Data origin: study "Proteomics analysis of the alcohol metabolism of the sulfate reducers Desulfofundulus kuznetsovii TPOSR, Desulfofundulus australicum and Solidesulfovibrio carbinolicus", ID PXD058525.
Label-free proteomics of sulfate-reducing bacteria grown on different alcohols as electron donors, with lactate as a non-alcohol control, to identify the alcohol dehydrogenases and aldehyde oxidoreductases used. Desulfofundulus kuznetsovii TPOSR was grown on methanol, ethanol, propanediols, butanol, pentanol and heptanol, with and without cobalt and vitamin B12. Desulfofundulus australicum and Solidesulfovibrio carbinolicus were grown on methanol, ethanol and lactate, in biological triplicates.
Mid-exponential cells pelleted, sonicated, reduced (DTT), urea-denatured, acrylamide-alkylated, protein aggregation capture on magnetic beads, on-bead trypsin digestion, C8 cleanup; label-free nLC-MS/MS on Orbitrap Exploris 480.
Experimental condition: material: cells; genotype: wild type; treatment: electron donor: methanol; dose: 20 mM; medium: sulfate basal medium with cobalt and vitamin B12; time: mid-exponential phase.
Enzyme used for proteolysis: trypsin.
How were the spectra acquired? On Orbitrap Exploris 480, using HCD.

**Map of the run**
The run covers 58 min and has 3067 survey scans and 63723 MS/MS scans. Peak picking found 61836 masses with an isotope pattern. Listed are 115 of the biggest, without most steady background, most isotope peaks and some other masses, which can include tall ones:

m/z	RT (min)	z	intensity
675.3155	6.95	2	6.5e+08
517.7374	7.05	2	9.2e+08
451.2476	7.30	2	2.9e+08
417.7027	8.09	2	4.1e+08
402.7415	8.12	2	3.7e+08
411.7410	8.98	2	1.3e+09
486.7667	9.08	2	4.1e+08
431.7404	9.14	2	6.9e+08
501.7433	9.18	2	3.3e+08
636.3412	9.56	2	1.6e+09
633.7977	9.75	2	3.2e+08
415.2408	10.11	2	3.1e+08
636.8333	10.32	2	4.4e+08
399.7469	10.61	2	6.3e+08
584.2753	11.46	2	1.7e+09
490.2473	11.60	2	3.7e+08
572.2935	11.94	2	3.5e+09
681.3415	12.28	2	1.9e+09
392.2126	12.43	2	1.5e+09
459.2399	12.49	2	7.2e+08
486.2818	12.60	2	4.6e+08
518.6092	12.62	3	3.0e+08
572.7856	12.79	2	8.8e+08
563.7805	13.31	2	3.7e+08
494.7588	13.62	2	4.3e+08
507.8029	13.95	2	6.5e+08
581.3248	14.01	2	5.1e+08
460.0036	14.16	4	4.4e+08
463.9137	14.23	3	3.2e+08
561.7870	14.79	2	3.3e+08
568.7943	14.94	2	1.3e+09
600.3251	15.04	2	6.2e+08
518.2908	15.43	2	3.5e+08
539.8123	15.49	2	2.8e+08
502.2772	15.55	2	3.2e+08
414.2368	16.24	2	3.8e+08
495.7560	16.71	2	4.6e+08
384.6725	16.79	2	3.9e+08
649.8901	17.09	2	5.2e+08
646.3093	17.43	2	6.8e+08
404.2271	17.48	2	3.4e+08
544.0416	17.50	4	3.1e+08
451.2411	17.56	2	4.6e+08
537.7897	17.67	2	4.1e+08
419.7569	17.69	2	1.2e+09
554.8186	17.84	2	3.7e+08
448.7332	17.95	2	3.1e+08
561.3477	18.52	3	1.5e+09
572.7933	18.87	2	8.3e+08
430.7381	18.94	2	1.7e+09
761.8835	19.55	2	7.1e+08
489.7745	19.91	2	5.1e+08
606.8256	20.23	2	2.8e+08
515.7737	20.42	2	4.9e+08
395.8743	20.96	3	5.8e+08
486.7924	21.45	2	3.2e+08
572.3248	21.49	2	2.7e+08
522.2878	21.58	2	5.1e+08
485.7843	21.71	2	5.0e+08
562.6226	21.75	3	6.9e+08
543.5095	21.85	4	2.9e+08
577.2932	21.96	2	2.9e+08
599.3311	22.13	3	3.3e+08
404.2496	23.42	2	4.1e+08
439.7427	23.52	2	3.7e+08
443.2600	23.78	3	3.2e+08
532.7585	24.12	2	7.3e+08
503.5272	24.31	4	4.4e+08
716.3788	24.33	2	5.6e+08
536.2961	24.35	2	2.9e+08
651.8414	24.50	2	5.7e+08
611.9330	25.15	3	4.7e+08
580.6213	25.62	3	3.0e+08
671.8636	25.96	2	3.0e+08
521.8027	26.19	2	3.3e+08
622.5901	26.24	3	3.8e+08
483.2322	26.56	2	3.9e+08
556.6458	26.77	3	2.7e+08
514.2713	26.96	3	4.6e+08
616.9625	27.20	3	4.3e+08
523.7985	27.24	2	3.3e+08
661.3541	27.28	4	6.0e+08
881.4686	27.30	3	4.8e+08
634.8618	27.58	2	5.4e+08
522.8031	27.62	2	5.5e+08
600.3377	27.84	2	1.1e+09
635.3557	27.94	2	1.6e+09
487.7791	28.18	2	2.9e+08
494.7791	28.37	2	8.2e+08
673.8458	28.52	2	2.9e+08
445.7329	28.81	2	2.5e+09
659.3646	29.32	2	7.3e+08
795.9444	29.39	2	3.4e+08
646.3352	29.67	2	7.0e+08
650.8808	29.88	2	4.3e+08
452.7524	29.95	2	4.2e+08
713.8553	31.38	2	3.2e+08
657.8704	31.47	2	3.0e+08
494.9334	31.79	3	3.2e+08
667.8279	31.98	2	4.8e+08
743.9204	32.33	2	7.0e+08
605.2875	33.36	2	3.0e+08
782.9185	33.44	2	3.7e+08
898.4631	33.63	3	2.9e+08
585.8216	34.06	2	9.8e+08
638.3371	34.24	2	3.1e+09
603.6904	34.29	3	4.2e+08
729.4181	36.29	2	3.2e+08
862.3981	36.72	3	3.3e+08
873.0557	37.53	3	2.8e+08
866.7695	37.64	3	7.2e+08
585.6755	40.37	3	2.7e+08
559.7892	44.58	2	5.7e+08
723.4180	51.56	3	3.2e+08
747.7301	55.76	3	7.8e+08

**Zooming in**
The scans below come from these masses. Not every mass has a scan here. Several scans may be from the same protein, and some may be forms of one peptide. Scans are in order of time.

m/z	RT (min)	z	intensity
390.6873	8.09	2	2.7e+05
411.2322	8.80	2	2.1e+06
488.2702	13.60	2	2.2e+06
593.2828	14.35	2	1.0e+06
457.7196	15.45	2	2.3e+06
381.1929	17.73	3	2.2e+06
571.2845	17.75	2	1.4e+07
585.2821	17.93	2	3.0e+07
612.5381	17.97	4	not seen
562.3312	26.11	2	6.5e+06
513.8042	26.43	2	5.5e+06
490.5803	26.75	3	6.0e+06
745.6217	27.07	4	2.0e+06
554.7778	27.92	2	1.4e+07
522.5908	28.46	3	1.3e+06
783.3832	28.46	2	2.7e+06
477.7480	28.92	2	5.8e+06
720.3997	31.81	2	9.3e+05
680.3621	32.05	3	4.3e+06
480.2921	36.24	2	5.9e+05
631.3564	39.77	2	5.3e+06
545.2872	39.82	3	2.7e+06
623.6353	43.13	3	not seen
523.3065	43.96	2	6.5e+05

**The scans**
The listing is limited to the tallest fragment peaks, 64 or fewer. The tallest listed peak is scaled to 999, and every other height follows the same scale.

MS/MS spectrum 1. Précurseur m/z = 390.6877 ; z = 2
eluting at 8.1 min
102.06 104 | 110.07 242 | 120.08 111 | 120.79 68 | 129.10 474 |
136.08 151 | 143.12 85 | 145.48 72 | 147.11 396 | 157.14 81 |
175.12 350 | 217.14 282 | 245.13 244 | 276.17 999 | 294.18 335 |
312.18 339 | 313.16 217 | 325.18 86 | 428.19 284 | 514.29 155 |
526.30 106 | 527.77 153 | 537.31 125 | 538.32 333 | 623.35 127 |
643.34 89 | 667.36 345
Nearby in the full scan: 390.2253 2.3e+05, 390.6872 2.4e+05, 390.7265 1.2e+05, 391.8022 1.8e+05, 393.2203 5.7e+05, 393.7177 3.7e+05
Call: no peptide assigned

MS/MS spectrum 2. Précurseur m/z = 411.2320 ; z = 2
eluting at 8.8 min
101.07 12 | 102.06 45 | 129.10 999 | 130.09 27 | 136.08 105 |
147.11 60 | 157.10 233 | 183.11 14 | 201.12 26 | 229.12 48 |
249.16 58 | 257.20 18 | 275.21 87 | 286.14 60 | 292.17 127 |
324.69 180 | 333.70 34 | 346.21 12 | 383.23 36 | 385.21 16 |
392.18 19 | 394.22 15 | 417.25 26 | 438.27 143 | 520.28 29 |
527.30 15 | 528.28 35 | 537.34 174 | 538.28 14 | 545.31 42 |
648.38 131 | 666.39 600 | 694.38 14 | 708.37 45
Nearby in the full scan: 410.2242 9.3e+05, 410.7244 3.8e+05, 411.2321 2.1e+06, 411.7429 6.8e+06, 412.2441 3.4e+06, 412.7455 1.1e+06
Call: LYQAAQK, 0.90
Protein: Uncharacterized protein (C3Y92_05035, A0A4P6HZ39, Solidesulfovibrio carbinolicus)
Annotation:
* 101.07 = imm Q
* 129.10 = y1-H2O
* 130.09 = y1-NH3
* 136.08 = imm Y
* 147.11 = y1
* 249.16 = a2
* 346.21 = y3
* 417.25 = y4
* 528.28 = y5-NH3
* 545.31 = y5
* 708.37 = y6

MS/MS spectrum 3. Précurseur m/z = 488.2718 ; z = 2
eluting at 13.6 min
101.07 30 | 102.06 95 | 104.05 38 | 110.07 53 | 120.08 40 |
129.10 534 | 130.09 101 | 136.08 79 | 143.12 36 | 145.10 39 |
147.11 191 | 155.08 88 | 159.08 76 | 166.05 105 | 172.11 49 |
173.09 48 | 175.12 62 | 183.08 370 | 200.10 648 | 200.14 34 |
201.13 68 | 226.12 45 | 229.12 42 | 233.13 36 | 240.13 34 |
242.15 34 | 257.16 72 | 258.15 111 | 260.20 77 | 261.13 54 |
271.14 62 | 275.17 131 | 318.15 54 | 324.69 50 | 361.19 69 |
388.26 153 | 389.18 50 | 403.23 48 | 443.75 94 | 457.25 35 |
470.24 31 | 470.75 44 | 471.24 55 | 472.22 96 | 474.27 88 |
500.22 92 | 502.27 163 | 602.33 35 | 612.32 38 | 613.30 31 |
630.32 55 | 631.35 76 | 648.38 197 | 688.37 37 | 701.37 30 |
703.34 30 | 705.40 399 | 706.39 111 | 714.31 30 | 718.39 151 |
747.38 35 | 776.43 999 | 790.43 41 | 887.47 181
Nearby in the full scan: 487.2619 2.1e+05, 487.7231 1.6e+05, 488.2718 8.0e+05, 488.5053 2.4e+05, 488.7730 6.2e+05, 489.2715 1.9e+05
Call: AQAGPYLQK, 0.99
Protein: Uncharacterized protein (C3Y92_05035, A0A4P6HZ39, Solidesulfovibrio carbinolicus)
Annotation:
* 101.07 = imm Q
* 129.10 = y1-H2O
* 130.09 = y1-NH3
* 136.08 = imm Y
* 147.11 = y1
* 155.08 = int. GP
* 172.11 = a2
* 183.08 = b2-NH3
* 200.10 = b2
* 226.12 = int. AGP
* 233.13 = int. PY-CO
* 242.15 = int. LQ
* 257.16 = y2-H2O
* 258.15 = y2-NH3
* 261.13 = int. PY
* 271.14 = b3
* 275.17 = y2
* 318.15 = int. GPY
* 324.69 = y5 2+
* 388.26 = y3
* 389.18 = int. AGPY
* 502.27 = int. PYLQ
* 631.35 = y5-NH3
* 648.38 = y5
* 688.37 = y6-NH3
* 701.37 = b7
* 705.40 = y6
* 776.43 = y7
* 887.47 = y8-NH3

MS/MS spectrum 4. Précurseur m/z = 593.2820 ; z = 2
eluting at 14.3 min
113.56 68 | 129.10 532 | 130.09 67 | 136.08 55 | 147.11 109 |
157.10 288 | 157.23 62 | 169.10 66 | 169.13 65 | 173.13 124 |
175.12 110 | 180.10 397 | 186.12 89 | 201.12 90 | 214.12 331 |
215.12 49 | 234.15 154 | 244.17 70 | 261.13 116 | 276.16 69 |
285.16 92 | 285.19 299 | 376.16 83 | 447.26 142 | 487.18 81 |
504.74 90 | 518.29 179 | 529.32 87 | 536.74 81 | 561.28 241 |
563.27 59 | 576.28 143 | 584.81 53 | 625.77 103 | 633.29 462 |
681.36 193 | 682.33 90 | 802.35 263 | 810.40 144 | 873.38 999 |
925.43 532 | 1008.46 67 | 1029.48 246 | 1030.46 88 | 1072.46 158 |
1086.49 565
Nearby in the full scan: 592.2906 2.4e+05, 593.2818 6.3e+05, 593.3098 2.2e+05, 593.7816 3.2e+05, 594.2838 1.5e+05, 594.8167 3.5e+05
Call: IM[Oxidation]DEYAGGVSK, 0.99
Protein: Adenylylsulfate reductase subunit A (SAMN02745218_02689, A0A1M5D0T3, Desulfofundulus australicus)
Annotation:
* 129.10 = y1-H2O
* 130.09 = y1-NH3
* 136.08 = imm Y
* 147.11 = y1
* 214.12 = int. GGV
* 215.12 = int. GGV iso1
* 234.15 = y2
* 261.13 = b2
* 285.16 = int. AGGV
* 376.16 = b3
* 447.26 = y5
* 487.18 = b4-H2O
* 504.74 = y10-CH4SO 2+
* 518.29 = y6
* 536.74 = y10 2+
* 561.28 = precursor-CH4SO 2+
* 681.36 = y7
* 810.40 = y8
* 925.43 = y9
* 1072.46 = y10

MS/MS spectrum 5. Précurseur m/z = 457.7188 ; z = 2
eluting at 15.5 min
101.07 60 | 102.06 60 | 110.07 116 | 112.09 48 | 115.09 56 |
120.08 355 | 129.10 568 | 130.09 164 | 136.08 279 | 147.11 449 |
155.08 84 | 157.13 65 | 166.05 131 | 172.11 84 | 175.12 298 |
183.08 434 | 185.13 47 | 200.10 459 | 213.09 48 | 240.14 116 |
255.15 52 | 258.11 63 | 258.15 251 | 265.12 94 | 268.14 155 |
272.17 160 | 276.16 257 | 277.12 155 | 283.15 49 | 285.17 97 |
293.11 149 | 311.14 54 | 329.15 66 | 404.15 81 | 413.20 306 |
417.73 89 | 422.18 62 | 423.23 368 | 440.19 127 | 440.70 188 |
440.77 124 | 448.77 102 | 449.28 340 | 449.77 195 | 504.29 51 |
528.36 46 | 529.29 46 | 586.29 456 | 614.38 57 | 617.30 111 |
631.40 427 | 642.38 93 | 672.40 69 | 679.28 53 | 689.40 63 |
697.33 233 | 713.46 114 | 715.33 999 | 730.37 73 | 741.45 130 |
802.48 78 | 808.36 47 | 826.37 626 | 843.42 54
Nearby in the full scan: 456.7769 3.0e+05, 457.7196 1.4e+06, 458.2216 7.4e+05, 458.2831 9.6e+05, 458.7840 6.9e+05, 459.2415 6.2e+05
Call: AQEYFEK, 0.99
Protein: Uncharacterized protein (C3Y92_05035, A0A4P6HZ39, Solidesulfovibrio carbinolicus)
Annotation:
* 101.07 = imm Q
* 102.06 = imm E
* 120.08 = imm F
* 129.10 = y1-H2O
* 130.09 = y1-NH3
* 136.08 = imm Y
* 147.11 = y1
* 172.11 = a2
* 183.08 = b2-NH3
* 200.10 = b2
* 258.15 = y2-H2O
* 265.12 = int. EY-CO
* 276.16 = y2
* 277.12 = int. FE
* 293.11 = int. EY
* 311.14 = b3-H2O
* 329.15 = b3
* 413.20 = y6-H2O 2+
* 423.23 = y3
* 586.29 = y4
* 697.33 = y5-H2O
* 715.33 = y5
* 826.37 = y6-NH3

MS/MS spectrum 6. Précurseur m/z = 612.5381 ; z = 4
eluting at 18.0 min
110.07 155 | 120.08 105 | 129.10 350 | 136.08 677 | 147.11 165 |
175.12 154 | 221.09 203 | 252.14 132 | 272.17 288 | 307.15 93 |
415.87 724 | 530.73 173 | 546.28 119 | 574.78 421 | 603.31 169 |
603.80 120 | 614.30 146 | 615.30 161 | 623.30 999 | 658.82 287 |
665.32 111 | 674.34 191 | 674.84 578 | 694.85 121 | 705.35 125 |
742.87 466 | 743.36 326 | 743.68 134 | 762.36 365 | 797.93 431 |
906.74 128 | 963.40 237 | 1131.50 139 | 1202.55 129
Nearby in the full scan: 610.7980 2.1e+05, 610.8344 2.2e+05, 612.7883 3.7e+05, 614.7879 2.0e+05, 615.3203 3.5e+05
Call: YGAYNHQEPAAPGGTFAPDDGRR, 0.90
Protein: Dolichyl-phosphate-mannose-protein mannosyltransferase (C3Y92_14515, A0A4P6HQE0, Solidesulfovibrio carbinolicus)
Annotation:
* 110.07 = imm H
* 120.08 = imm F
* 136.08 = imm Y
* 175.12 = y1
* 221.09 = b2
* 252.14 = y4 2+
* 415.87 = y12 3+
* 530.73 = b9 2+
* 546.28 = y10 2+
* 574.78 = y11 2+
* 614.30 = y12-H2O 2+
* 623.30 = y12 2+
* 658.82 = y13 2+
* 742.87 = y15 2+
* 963.40 = b8
* 1131.50 = b10
* 1202.55 = b11

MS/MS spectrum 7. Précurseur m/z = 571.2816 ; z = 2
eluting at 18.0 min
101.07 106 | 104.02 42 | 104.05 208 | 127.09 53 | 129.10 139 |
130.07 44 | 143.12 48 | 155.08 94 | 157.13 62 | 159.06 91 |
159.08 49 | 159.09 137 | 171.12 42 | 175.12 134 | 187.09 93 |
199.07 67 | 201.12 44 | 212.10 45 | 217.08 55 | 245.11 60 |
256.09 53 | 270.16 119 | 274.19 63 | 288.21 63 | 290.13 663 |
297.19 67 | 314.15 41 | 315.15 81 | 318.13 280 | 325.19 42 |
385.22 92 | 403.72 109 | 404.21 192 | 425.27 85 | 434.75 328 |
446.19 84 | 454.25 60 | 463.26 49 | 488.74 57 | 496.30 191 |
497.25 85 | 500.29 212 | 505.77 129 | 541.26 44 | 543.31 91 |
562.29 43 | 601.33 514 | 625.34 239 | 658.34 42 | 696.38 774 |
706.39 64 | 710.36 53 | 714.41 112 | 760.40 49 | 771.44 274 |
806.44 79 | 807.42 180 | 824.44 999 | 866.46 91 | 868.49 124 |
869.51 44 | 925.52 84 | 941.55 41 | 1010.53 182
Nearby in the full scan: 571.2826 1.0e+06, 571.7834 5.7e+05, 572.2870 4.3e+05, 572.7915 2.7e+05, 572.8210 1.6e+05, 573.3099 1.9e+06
Call: MWQAEAHIR, 0.90
Protein: Adenylylsulfate reductase subunit A (SAMN02745218_02689, A0A1M5D0T3, Desulfofundulus australicus)
Annotation:
* 101.07 = imm Q
* 104.05 = imm M
* 159.09 = imm W
* 175.12 = y1
* 288.21 = y2
* 290.13 = a2
* 315.15 = int. WQ
* 318.13 = b2
* 403.72 = y7-H2O 2+
* 404.21 = y7-NH3 2+
* 425.27 = y3
* 446.19 = b3
* 496.30 = y4
* 497.25 = y8-NH3 2+
* 505.77 = y8 2+
* 625.34 = y5
* 696.38 = y6
* 806.44 = y7-H2O
* 807.42 = y7-NH3
* 824.44 = y7
* 1010.53 = y8

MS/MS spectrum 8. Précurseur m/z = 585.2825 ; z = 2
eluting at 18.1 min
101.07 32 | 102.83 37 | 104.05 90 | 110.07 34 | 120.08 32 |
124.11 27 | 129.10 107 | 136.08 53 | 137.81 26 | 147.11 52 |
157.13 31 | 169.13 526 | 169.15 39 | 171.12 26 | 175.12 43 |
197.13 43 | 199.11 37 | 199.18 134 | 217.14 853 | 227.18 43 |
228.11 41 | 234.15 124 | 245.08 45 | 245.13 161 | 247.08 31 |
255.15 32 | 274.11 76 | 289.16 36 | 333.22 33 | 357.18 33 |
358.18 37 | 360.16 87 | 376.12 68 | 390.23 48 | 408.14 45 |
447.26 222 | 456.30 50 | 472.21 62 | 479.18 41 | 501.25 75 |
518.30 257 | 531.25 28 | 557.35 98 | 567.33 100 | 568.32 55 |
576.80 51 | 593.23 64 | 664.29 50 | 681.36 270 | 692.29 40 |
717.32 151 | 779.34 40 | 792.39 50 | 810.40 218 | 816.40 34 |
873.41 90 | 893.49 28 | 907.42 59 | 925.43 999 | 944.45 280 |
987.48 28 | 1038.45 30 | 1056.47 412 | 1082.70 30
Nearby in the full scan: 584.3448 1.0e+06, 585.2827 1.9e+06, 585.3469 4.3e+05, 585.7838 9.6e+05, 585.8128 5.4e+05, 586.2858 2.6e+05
Compared with scan 4, this peptide measures about 16.00 Da lighter. The peaks in common include that scan's y1, y2, y5, y6, y7, y8 and y9. Moved by the same mass: scan 4's b2 to 245.13, b3 to 360.16, y10 to 1056.47.
Call: IMDEYAGGVSK, 0.99
Protein: Adenylylsulfate reductase subunit A (SAMN02745218_02689, A0A1M5D0T3, Desulfofundulus australicus)
Annotation:
* 104.05 = imm M
* 129.10 = y1-H2O
* 136.08 = imm Y
* 147.11 = y1
* 217.14 = a2
* 234.15 = y2
* 245.08 = int. DE
* 245.13 = b2
* 247.08 = int. MD
* 333.22 = y3
* 360.16 = b3
* 376.12 = int. MDE
* 390.23 = y4
* 408.14 = int. DEY
* 447.26 = y5
* 479.18 = int. DEYA
* 518.30 = y6
* 681.36 = y7
* 792.39 = y8-H2O
* 810.40 = y8
* 907.42 = y9-H2O
* 925.43 = y9
* 1038.45 = y10-H2O
* 1056.47 = y10

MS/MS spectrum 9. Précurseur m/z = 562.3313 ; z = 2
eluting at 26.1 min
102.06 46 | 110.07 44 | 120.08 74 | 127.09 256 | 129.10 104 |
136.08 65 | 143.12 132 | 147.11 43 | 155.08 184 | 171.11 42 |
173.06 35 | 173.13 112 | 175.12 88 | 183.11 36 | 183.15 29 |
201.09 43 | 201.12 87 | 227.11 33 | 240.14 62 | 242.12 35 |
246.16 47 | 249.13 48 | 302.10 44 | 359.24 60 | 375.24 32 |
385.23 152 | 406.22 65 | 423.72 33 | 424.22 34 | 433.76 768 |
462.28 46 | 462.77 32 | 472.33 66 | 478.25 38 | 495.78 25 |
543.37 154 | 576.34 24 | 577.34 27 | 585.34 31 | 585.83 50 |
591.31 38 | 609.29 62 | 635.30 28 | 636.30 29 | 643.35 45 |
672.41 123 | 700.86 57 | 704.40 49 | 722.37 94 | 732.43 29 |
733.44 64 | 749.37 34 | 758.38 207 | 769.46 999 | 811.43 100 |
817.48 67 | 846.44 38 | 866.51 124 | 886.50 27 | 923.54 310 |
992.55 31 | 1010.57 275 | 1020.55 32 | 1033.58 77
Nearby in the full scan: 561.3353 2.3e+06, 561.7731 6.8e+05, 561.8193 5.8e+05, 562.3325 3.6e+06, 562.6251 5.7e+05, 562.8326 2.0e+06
Call: LSGPPEAILAR, 0.99
Protein: Cytosolic protein (C3Y92_14065, A0A4P6HML3, Solidesulfovibrio carbinolicus)
Annotation:
* 102.06 = imm E
* 127.09 = int. GP-CO
* 155.08 = int. GP
* 173.13 = a2
* 175.12 = y1
* 183.11 = b2-H2O
* 201.09 = int. EA
* 201.12 = b2
* 227.11 = int. PE
* 240.14 = b3-H2O
* 242.12 = int. SGP
* 246.16 = y2
* 359.24 = y3
* 385.23 = y7 2+
* 433.76 = y8 2+
* 462.28 = y9 2+
* 472.33 = y4
* 543.37 = y5
* 672.41 = y6
* 769.46 = y7
* 866.51 = y8
* 923.54 = y9
* 1010.57 = y10

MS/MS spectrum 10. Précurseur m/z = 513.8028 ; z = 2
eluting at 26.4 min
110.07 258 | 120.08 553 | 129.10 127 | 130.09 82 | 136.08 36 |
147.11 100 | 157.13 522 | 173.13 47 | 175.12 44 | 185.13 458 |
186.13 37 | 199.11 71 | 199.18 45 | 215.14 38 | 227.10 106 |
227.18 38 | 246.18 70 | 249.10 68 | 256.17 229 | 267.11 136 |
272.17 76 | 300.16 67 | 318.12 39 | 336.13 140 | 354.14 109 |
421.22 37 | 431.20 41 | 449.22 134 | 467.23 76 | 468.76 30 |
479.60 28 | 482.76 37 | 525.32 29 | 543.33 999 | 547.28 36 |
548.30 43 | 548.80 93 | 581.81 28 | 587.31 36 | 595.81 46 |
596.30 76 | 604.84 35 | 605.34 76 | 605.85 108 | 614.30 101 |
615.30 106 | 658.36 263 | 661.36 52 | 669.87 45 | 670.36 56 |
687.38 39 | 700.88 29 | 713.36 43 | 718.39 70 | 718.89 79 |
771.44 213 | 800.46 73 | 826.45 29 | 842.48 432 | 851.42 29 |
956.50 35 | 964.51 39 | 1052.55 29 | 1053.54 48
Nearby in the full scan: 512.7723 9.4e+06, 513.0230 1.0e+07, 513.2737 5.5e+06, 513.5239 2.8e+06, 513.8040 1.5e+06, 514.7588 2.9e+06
Call: ALALDPALSR, 0.99
Protein: Uncharacterized protein (C3Y92_05035, A0A4P6HZ39, Solidesulfovibrio carbinolicus)
Annotation:
* 157.13 = a2
* 175.12 = y1
* 185.13 = b2
* 256.17 = b3
* 272.17 = y5 2+
* 300.16 = int. ALD
* 525.32 = y5-H2O
* 543.33 = y5
* 658.36 = y6
* 771.44 = y7
* 842.48 = y8

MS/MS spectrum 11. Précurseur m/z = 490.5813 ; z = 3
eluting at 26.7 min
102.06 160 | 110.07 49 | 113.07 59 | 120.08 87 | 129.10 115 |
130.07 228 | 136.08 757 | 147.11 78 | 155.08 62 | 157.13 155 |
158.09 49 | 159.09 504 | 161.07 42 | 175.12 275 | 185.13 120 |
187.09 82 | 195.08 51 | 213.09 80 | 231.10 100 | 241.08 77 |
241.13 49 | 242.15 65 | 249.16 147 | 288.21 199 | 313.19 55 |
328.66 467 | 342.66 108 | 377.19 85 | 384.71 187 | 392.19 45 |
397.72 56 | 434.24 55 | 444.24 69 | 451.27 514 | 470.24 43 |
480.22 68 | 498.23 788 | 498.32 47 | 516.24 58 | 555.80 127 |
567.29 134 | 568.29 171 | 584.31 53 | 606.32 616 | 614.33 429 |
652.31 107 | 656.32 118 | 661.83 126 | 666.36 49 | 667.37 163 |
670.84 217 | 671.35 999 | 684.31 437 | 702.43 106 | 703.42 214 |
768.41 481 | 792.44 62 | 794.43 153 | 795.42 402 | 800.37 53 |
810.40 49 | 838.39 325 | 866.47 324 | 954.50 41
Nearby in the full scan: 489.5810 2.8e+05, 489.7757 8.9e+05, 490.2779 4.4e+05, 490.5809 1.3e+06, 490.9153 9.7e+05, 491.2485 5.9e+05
Call: EETRWPGYYIR, 0.99
Protein: Adenylylsulfate reductase subunit A (SAMN02745218_02689, A0A1M5D0T3, Desulfofundulus australicus)
Annotation:
* 102.06 = a1
* 136.08 = imm Y
* 155.08 = int. PG
* 158.09 = y1-NH3
* 159.09 = imm W
* 175.12 = y1
* 231.10 = a2
* 241.08 = b2-H2O
* 288.21 = y2
* 342.66 = b5-H2O 2+
* 384.71 = y6 2+
* 434.24 = y3-NH3
* 444.24 = int. TRW
* 451.27 = y3
* 498.23 = b4-H2O
* 516.24 = b4
* 555.80 = y8 2+
* 606.32 = y9 2+
* 614.33 = y4
* 661.83 = y10-H2O 2+
* 670.84 = y10 2+
* 671.35 = y5
* 684.31 = b5-H2O
* 768.41 = y6
* 838.39 = b7-H2O
Probable co-eluting peptide: IAGAVGFSTR/2 at m/z 489.77, with b2 185.13, b3 242.15, b4 313.19, y5 567.29, y6 666.36

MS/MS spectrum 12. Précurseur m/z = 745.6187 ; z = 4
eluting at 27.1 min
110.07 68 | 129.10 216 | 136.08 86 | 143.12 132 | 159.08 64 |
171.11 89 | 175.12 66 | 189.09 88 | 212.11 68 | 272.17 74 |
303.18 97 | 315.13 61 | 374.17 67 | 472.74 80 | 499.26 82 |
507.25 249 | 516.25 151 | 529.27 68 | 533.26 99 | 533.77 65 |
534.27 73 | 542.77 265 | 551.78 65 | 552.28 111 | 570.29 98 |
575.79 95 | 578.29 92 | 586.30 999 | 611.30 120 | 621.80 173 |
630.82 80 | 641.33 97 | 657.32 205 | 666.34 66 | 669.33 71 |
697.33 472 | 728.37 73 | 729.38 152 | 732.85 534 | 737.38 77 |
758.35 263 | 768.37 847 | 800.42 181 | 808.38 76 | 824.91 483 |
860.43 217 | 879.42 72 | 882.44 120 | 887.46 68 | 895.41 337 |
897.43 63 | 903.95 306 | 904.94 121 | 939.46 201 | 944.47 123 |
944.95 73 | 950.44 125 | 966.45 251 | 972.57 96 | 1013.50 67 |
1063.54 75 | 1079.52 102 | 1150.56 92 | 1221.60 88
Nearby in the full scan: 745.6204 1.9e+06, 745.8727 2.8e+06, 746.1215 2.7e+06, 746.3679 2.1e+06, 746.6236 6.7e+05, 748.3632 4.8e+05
Call: TSSKEPVASGSAASAIAAGDAALAHGDPGEAGR, 0.99
Protein: Uncharacterized protein (C3Y92_05035, A0A4P6HZ39, Solidesulfovibrio carbinolicus)
Annotation:
* 110.07 = imm H
* 143.12 = int. VA-CO
* 159.08 = int. AS
* 171.11 = int. VA
* 175.12 = y1
* 189.09 = b2
* 303.18 = y3
* 472.74 = b10 2+
* 499.26 = int. PVASGS
* 507.25 = b11-H2O 2+
* 516.25 = b11 2+
* 533.26 = b5
* 542.77 = b12-H2O 2+
* 551.78 = b12 2+
* 575.79 = y12 2+
* 578.29 = b13-H2O 2+
* 586.30 = y6
* 611.30 = y13 2+
* 621.80 = b14-H2O 2+
* 630.82 = b14 2+
* 657.32 = b15-H2O 2+
* 666.34 = b15 2+
* 697.33 = y15 2+
* 729.38 = b7
* 732.85 = y16 2+
* 758.35 = y8
* 768.37 = y17 2+
* 800.42 = b8
* 824.91 = y18 2+
* 860.43 = y19 2+
* 887.46 = b9
* 895.41 = y9
* 903.95 = y20 2+
* 939.46 = y21 2+
* 944.47 = b10
* 966.45 = y10
* 1013.50 = b11-H2O
* 1079.52 = y11
* 1150.56 = y12
* 1221.60 = y13

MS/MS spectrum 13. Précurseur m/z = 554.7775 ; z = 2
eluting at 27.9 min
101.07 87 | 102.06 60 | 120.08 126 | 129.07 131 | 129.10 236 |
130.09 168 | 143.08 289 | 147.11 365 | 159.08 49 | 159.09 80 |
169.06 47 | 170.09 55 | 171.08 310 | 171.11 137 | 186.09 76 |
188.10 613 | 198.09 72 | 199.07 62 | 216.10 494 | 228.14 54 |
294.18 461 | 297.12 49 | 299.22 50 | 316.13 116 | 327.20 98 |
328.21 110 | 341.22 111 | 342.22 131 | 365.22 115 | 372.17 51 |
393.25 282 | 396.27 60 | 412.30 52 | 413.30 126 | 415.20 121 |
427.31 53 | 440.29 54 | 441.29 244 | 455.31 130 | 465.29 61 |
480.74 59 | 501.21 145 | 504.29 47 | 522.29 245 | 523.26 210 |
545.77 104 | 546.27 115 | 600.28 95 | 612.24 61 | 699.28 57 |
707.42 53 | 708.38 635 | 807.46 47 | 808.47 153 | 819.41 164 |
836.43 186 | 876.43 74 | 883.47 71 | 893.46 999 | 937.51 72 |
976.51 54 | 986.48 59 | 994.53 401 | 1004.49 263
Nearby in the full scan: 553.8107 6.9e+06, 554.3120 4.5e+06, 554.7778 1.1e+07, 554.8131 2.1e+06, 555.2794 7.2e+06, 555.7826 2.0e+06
Call: NTGQWEVFK, 0.99
Protein: Adenylylsulfate reductase subunit A (SAMN02745218_02689, A0A1M5D0T3, Desulfofundulus australicus)
Annotation:
* 101.07 = imm Q
* 102.06 = imm E
* 120.08 = imm F
* 129.10 = y1-H2O
* 130.09 = y1-NH3
* 147.11 = y1
* 159.08 = int. TG
* 159.09 = imm W
* 186.09 = int. GQ
* 188.10 = a2
* 198.09 = b2-H2O
* 199.07 = b2-NH3
* 216.10 = b2
* 294.18 = y2
* 316.13 = int. WE
* 372.17 = int. GQW
* 393.25 = y3
* 415.20 = int. WEV
* 504.29 = y4-H2O
* 522.29 = y4
* 545.77 = precursor-H2O 2+
* 546.27 = precursor-H2O 2+ iso1
* 699.28 = b6-NH3
* 708.38 = y5
* 819.41 = y6-NH3
* 836.43 = y6
* 876.43 = y7-NH3
* 893.46 = y7

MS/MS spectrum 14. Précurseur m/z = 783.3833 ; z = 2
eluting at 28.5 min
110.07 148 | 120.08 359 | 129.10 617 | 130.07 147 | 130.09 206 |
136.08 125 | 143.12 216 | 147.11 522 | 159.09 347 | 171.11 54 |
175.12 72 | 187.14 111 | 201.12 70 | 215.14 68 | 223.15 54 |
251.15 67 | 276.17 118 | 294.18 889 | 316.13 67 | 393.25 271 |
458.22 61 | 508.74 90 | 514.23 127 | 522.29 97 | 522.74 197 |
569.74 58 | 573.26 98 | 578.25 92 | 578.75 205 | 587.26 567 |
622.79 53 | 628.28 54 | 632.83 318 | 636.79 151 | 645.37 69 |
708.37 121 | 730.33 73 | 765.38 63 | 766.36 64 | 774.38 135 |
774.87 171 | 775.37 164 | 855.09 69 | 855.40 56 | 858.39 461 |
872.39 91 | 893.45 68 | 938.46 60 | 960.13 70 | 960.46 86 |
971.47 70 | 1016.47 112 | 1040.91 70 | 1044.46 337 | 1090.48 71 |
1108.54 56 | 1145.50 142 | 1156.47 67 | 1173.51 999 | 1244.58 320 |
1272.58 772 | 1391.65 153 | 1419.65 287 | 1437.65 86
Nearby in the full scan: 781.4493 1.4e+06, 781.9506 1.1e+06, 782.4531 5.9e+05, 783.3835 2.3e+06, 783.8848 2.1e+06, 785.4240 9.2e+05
Relative to scan 13, the neutral mass is about 457.21 Da heavier. Shared peaks include scan 13's y1, y2, y3, y4, y5 and y7.
Call: WDRNTGQWEVFK, 0.99
Protein: Adenylylsulfate reductase subunit A (SAMN02745218_02689, A0A1M5D0T3, Desulfofundulus australicus)
Annotation:
* 120.08 = imm F
* 129.10 = y1-H2O
* 130.09 = y1-NH3
* 147.11 = y1
* 159.09 = imm W
* 276.17 = y2-H2O
* 294.18 = y2
* 316.13 = int. WE
* 393.25 = y3
* 458.22 = b3
* 514.23 = b8-NH3 2+
* 522.29 = y4
* 522.74 = b8 2+
* 578.25 = b9-H2O 2+
* 578.75 = b9-NH3 2+
* 587.26 = b9 2+
* 628.28 = b10-NH3 2+
* 632.83 = y10 2+
* 636.79 = b10 2+
* 708.37 = y5
* 730.33 = b6
* 774.38 = precursor-H2O 2+
* 774.87 = precursor-NH3 2+
* 858.39 = b7
* 893.45 = y7
* 1016.47 = a8
* 1044.46 = b8
* 1108.54 = y9
* 1156.47 = b9-NH3
* 1173.51 = b9
* 1244.58 = a10
* 1272.58 = b10
* 1391.65 = a11
* 1419.65 = b11

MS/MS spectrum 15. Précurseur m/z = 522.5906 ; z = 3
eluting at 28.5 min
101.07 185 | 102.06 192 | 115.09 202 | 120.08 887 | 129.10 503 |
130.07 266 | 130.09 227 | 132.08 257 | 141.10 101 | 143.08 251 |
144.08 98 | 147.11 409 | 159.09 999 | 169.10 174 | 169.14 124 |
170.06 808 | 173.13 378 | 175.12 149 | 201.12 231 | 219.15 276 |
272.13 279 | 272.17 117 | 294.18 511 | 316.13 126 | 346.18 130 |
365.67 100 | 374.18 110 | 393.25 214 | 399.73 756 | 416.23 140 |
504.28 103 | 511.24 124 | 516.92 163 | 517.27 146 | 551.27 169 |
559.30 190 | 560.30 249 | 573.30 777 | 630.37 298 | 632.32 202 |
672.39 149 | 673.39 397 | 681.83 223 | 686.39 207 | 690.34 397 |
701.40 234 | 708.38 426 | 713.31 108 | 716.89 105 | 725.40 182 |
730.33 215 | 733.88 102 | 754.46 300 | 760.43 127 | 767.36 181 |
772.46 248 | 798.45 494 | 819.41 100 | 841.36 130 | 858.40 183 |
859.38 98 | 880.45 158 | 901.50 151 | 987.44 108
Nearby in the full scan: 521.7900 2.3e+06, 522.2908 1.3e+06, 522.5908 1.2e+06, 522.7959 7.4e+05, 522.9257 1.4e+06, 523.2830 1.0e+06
Same neutral mass as scan 14, at another charge and at about the same time. Recurring here: that scan's b6, b7, y1, y2, y3 and y5.
Call: WDRNTGQWEVFK, 0.99
Protein: Adenylylsulfate reductase subunit A (SAMN02745218_02689, A0A1M5D0T3, Desulfofundulus australicus)
Annotation:
* 101.07 = imm Q
* 102.06 = imm E
* 120.08 = imm F
* 129.10 = y1-H2O
* 130.09 = y1-NH3
* 147.11 = y1
* 159.09 = imm W
* 294.18 = y2
* 346.18 = y5-NH3 2+
* 365.67 = b6 2+
* 393.25 = y3
* 504.28 = y4-H2O
* 516.92 = precursor-NH3 3+
* 681.83 = y11-NH3 2+
* 690.34 = y11 2+
* 708.38 = y5
* 730.33 = b6
* 819.41 = y6-NH3
* 841.36 = b7-NH3
* 858.40 = b7

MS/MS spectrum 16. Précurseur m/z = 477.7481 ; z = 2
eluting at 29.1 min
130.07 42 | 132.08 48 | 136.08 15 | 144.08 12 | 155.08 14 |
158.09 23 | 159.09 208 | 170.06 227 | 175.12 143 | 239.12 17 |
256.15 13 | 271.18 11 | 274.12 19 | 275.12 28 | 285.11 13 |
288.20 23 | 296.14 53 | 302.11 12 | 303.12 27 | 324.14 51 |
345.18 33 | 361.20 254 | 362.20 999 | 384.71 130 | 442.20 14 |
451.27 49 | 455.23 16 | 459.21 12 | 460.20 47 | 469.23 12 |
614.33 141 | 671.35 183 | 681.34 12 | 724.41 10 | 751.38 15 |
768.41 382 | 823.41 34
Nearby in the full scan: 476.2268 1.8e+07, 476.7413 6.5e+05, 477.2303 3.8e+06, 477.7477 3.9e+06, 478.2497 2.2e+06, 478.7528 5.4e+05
Compared with scan 11, this peptide measures about 515.24 Da lighter. Shared peaks include that scan's y1, y2, y3, y4, y5, y6 and y6 2+.
Call: WPGYYIR, 0.99
Protein: Adenylylsulfate reductase subunit A (SAMN02745218_02689, A0A1M5D0T3, Desulfofundulus australicus)
Annotation:
* 136.08 = imm Y
* 155.08 = int. PG
* 158.09 = y1-NH3
* 159.09 = imm W
* 175.12 = y1
* 256.15 = a2
* 271.18 = y2-NH3
* 288.20 = y2
* 384.71 = y6 2+
* 451.27 = y3
* 469.23 = precursor-NH3 2+
* 614.33 = y4
* 671.35 = y5
* 751.38 = y6-NH3
* 768.41 = y6

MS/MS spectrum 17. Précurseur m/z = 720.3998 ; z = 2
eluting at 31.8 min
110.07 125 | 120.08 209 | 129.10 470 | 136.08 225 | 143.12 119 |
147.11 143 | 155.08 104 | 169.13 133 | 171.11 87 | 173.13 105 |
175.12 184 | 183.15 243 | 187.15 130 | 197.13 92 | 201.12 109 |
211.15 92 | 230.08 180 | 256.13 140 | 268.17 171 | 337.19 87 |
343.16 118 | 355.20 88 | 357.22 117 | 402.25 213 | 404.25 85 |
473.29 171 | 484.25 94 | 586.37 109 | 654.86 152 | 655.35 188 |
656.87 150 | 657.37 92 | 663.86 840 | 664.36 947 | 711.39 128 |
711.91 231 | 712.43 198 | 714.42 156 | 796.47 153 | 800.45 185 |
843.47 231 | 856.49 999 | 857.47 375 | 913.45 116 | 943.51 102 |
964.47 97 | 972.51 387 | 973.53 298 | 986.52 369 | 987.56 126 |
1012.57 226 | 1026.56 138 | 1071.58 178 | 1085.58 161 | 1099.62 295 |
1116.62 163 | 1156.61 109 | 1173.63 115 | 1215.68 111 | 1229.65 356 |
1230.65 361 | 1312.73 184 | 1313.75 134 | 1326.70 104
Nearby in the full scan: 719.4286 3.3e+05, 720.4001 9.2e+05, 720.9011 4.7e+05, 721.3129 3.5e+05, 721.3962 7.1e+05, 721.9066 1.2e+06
Call: LPGTVEEQLAGLGR, 0.99
Protein: Cytosolic protein (C3Y92_14065, A0A4P6HML3, Solidesulfovibrio carbinolicus)
Annotation:
* 175.12 = y1
* 183.15 = a2
* 211.15 = b2
* 256.13 = int. PGT
* 268.17 = b3
* 355.20 = int. PGTV
* 402.25 = y4
* 473.29 = y5
* 586.37 = y6
* 654.86 = y13-H2O 2+
* 655.35 = y13-NH3 2+
* 663.86 = y13 2+
* 664.36 = y13 2+ iso1
* 711.39 = precursor-H2O 2+
* 714.42 = y7
* 843.47 = y8
* 972.51 = y9
* 1071.58 = y10
* 1229.65 = y12
* 1230.65 = y12 iso1
* 1326.70 = y13
Probable co-eluting peptide: KPVEIDELLGTVK/2 at m/z 720.92, with y1 147.11, y4 404.25, y10 1116.62, y11 1215.68, y12 1312.73

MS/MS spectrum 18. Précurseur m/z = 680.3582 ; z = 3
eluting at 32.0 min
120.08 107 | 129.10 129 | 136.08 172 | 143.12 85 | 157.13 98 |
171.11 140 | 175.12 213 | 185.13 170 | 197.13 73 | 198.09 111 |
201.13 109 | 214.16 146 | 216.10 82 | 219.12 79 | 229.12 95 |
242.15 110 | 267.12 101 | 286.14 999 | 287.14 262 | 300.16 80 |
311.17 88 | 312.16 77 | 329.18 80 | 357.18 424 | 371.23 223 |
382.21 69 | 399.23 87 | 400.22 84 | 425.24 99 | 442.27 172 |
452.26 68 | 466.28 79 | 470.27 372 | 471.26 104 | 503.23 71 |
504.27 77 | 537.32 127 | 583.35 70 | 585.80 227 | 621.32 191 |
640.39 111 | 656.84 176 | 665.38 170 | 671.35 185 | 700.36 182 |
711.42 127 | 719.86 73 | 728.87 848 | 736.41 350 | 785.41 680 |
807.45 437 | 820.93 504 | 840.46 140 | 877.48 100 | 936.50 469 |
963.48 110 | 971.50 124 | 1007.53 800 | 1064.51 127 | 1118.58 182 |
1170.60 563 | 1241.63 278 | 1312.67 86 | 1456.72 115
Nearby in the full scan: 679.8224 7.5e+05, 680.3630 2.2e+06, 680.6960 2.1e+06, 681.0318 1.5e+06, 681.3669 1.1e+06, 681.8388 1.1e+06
Call: LGDLALGSAAYAEAAQAYKR, 0.99
Protein: Uncharacterized protein (C3Y92_05035, A0A4P6HZ39, Solidesulfovibrio carbinolicus)
Annotation:
* 136.08 = imm Y
* 143.12 = a2
* 157.13 = int. LA-CO
* 171.11 = b2
* 175.12 = y1
* 185.13 = int. LA
* 198.09 = int. GSA-H2O
* 201.13 = int. DL-CO
* 216.10 = int. GSA
* 229.12 = int. DL
* 286.14 = b3
* 287.14 = int. GSAA
* 300.16 = int. DLA
* 329.18 = int. ALGS
* 357.18 = int. GDLA
* 371.23 = a4
* 399.23 = b4
* 442.27 = a5
* 452.26 = b5-H2O
* 466.28 = y3
* 470.27 = b5
* 504.27 = y9 2+
* 537.32 = y4
* 583.35 = b6
* 585.80 = y10 2+
* 621.32 = y11 2+
* 656.84 = y12 2+
* 665.38 = y5
* 700.36 = y13 2+
* 719.86 = y14-H2O 2+
* 728.87 = y14 2+
* 736.41 = y6
* 785.41 = y15 2+
* 807.45 = y7
* 820.93 = y16 2+
* 877.48 = y17 2+
* 936.50 = y8
* 1007.53 = y9
* 1170.60 = y10
* 1241.63 = y11
* 1312.67 = y12
* 1456.72 = y14
Probable co-eluting peptide: QLFMEAGLPTPR/2 at m/z 680.37, with b2 242.15, y7 711.42, y8 840.46, y9 971.50, y10 1118.58

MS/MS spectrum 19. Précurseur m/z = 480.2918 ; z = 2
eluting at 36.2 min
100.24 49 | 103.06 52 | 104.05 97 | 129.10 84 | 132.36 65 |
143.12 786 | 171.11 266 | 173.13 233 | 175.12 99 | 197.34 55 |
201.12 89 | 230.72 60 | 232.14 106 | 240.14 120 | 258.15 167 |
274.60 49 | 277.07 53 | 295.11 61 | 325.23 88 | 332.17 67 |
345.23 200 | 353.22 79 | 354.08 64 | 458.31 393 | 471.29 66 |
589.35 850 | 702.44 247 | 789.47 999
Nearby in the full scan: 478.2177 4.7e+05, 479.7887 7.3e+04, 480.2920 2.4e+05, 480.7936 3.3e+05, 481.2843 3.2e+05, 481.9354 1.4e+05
Call: GISLMLLGR, 0.99
Protein: Uncharacterized protein (C3Y92_05035, A0A4P6HZ39, Solidesulfovibrio carbinolicus)
Annotation:
* 104.05 = imm M
* 143.12 = a2
* 171.11 = b2
* 173.13 = int. IS-CO
* 175.12 = y1
* 201.12 = int. IS
* 232.14 = y2
* 240.14 = b3-H2O
* 258.15 = b3
* 332.17 = int. SLM
* 345.23 = y3
* 353.22 = b4-H2O
* 458.31 = y4
* 471.29 = precursor-H2O 2+
* 589.35 = y5
* 702.44 = y6
* 789.47 = y7

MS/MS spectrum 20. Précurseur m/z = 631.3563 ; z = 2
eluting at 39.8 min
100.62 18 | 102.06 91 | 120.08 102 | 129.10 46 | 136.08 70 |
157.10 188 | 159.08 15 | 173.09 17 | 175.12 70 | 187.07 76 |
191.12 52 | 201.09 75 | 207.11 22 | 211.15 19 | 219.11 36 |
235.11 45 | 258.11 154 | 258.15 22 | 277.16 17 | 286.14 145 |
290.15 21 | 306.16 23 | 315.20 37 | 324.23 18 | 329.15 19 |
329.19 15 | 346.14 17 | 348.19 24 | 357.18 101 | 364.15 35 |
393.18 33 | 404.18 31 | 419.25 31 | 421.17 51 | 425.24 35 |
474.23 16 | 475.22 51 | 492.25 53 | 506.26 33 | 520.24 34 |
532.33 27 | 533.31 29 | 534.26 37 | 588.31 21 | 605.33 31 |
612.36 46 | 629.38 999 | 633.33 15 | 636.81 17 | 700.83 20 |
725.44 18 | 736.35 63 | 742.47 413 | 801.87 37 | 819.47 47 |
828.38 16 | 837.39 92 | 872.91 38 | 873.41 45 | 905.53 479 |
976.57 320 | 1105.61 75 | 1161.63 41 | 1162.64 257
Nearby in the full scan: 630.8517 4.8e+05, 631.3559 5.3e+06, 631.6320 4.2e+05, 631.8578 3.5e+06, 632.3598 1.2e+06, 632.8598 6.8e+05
Call: VGEAYLPLLMR, 0.99
Protein: Cytosolic protein (C3Y92_14065, A0A4P6HML3, Solidesulfovibrio carbinolicus)
Annotation:
* 102.06 = imm E
* 129.10 = a2
* 136.08 = imm Y
* 157.10 = b2
* 159.08 = int. GE-CO
* 173.09 = int. EA-CO
* 175.12 = y1
* 187.07 = int. GE
* 201.09 = int. EA
* 207.11 = int. AY-CO
* 211.15 = int. LP
* 235.11 = int. AY
* 258.11 = int. GEA
* 258.15 = a3
* 277.16 = int. YL
* 286.14 = b3
* 306.16 = y2
* 315.20 = y5 2+
* 324.23 = int. LPL
* 346.14 = int. EAY-H2O
* 348.19 = int. AYL
* 357.18 = b4
* 364.15 = int. EAY
* 419.25 = y3
* 421.17 = int. GEAY
* 492.25 = a5
* 520.24 = b5
* 532.33 = y4
* 605.33 = a6
* 612.36 = y5-NH3
* 629.38 = y5
* 633.33 = b6
* 725.44 = y6-NH3
* 742.47 = y6
* 905.53 = y7
* 976.57 = y8
* 1105.61 = y9
* 1162.64 = y10

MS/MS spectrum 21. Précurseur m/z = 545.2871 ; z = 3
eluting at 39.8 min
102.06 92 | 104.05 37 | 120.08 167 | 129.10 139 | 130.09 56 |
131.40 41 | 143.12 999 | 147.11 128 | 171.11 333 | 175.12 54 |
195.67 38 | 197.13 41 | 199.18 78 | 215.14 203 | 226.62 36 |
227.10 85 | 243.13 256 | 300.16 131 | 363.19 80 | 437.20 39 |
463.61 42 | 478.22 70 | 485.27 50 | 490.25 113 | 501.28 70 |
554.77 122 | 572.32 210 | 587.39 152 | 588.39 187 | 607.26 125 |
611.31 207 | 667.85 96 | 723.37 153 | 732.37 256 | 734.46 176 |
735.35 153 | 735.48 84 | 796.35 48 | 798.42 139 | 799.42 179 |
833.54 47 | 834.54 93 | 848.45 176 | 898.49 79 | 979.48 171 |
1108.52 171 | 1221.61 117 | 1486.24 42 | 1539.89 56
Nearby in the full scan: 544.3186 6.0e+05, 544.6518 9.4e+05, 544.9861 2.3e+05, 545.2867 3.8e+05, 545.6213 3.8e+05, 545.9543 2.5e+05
Call: GLELLEMLKEDSEK, 0.99
Protein: Adenylylsulfate reductase subunit A (SAMN02745218_02689, A0A1M5D0T3, Desulfofundulus australicus)
Annotation:
* 102.06 = imm E
* 104.05 = imm M
* 129.10 = y1-H2O
* 130.09 = y1-NH3
* 143.12 = a2
* 147.11 = y1
* 171.11 = b2
* 215.14 = int. LE-CO
* 243.13 = int. LE
* 300.16 = b3
* 363.19 = y3
* 478.22 = y4
* 485.27 = int. ELLE
* 490.25 = y8 2+
* 554.77 = y9 2+
* 607.26 = y5
* 611.31 = y10 2+
* 667.85 = y11 2+
* 723.37 = y12-H2O 2+
* 732.37 = y12 2+
* 735.35 = y6
* 848.45 = y7
* 979.48 = y8
* 1108.52 = y9
* 1221.61 = y10
Probable co-eluting peptide: RGSLSAPEVFSLLVR/3 at m/z 544.32, with y1 175.12, b5 501.28, b6 572.32, y5 587.39, y6 734.46, b8 798.42

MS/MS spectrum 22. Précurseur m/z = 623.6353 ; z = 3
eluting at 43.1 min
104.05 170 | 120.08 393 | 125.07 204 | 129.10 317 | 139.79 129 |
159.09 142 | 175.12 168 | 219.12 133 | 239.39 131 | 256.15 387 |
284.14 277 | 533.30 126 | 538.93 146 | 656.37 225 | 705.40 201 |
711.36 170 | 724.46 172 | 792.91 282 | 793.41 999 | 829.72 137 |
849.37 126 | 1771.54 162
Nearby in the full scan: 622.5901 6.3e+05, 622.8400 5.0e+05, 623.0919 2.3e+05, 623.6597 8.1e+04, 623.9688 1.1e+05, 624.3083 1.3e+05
Call: unknown

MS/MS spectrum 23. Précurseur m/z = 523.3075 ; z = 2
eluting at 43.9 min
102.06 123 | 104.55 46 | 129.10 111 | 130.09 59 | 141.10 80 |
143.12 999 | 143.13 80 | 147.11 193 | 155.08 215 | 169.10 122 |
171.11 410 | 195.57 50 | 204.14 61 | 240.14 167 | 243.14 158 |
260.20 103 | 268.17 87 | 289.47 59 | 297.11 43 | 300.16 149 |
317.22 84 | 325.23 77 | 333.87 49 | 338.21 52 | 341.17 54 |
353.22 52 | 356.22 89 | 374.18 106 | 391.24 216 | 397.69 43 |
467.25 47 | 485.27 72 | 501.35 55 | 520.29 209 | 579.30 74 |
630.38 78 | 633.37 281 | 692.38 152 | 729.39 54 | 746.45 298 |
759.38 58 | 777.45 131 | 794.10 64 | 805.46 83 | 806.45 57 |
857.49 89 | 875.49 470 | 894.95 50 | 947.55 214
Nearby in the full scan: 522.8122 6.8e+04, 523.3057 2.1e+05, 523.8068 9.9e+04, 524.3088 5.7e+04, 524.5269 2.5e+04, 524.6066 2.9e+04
Relative to scan 21, the neutral mass is about 588.24 Da lighter. Shared peaks include scan 21's b2, b3 and y1. Shifted by that mass: that scan's y7 to 260.20 (y2 here), y8 to 391.24 (y3 here), y9 to 520.29 (y4 here), y10 to 633.37 (y5 here).
Call: GLELLEMLK, 0.99
Protein: Adenylylsulfate reductase subunit A (SAMN02745218_02689, A0A1M5D0T3, Desulfofundulus australicus)
Annotation:
* 102.06 = imm E
* 129.10 = y1-H2O
* 130.09 = y1-NH3
* 143.12 = a2
* 147.11 = y1
* 171.11 = b2
* 243.14 = int. LE
* 260.20 = y2
* 300.16 = b3
* 338.21 = int. LEL-H2O
* 356.22 = int. LEL
* 374.18 = int. LEM
* 391.24 = y3
* 485.27 = int. ELLE
* 520.29 = y4
* 633.37 = y5
* 746.45 = y6
* 857.49 = y7-H2O
* 875.49 = y7

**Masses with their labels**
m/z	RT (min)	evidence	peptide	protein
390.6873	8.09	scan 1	not assigned	-
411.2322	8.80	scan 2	LYQAAQK	Uncharacterized protein (A0A4P6HZ39)
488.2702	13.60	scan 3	AQAGPYLQK	Uncharacterized protein (A0A4P6HZ39)
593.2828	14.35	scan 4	IM[Oxidation]DEYAGGVSK	Adenylylsulfate reductase subunit A (A0A1M5D0T3)
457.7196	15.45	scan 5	AQEYFEK	Uncharacterized protein (A0A4P6HZ39)
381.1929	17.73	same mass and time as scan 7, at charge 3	MWQAEAHIR	Adenylylsulfate reductase subunit A (A0A1M5D0T3)
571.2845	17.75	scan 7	MWQAEAHIR	Adenylylsulfate reductase subunit A (A0A1M5D0T3)
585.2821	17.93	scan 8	IMDEYAGGVSK	Adenylylsulfate reductase subunit A (A0A1M5D0T3)
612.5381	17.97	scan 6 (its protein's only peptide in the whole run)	YGAYNHQEPAAPGGTFAPDDGRR	Dolichyl-phosphate-mannose-protein mannosyltransferase (A0A4P6HQE0) (rests on one peptide)
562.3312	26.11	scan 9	LSGPPEAILAR	Cytosolic protein (A0A4P6HML3)
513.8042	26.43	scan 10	ALALDPALSR	Uncharacterized protein (A0A4P6HZ39)
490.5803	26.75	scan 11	EETRWPGYYIR	Adenylylsulfate reductase subunit A (A0A1M5D0T3)
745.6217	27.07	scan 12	TSSKEPVASGSAASAIAAGDAALAHGDPGEAGR	Uncharacterized protein (A0A4P6HZ39)
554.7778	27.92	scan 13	NTGQWEVFK	Adenylylsulfate reductase subunit A (A0A1M5D0T3)
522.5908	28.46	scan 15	WDRNTGQWEVFK	Adenylylsulfate reductase subunit A (A0A1M5D0T3)
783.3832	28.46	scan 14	WDRNTGQWEVFK	Adenylylsulfate reductase subunit A (A0A1M5D0T3)
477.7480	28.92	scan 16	WPGYYIR	Adenylylsulfate reductase subunit A (A0A1M5D0T3)
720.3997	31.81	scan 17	LPGTVEEQLAGLGR	Cytosolic protein (A0A4P6HML3)
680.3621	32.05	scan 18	LGDLALGSAAYAEAAQAYKR	Uncharacterized protein (A0A4P6HZ39)
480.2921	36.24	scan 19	GISLMLLGR	Uncharacterized protein (A0A4P6HZ39)
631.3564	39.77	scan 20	VGEAYLPLLMR	Cytosolic protein (A0A4P6HML3)
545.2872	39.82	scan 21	GLELLEMLKEDSEK	Adenylylsulfate reductase subunit A (A0A1M5D0T3)
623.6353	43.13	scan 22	not assigned	-
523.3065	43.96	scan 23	GLELLEMLK	Adenylylsulfate reductase subunit A (A0A1M5D0T3)

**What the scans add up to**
- Scans 2, 3, 5, 10, 12, 18 and 19: 7 peptides of Uncharacterized protein (C3Y92_05035, A0A4P6HZ39, Solidesulfovibrio carbinolicus). These scans cover residues 40-79, 91-110, 136-154, 193-201 and 268-274 of its 483 residues.
- Scans 4, 7, 8, 11, 13, 14, 15, 16, 21 and 23: 8 peptides of Adenylylsulfate reductase subunit A (SAMN02745218_02689, A0A1M5D0T3, Desulfofundulus australicus). These scans cover residues 511-521, 533-546, 565-573, 579-589 and 608-619 of its 627 residues.
- Scans 9, 17 and 20: 3 peptides of Cytosolic protein (C3Y92_14065, A0A4P6HML3, Solidesulfovibrio carbinolicus). These scans cover residues 14-24, 60-70 and 78-91 of its 252 residues.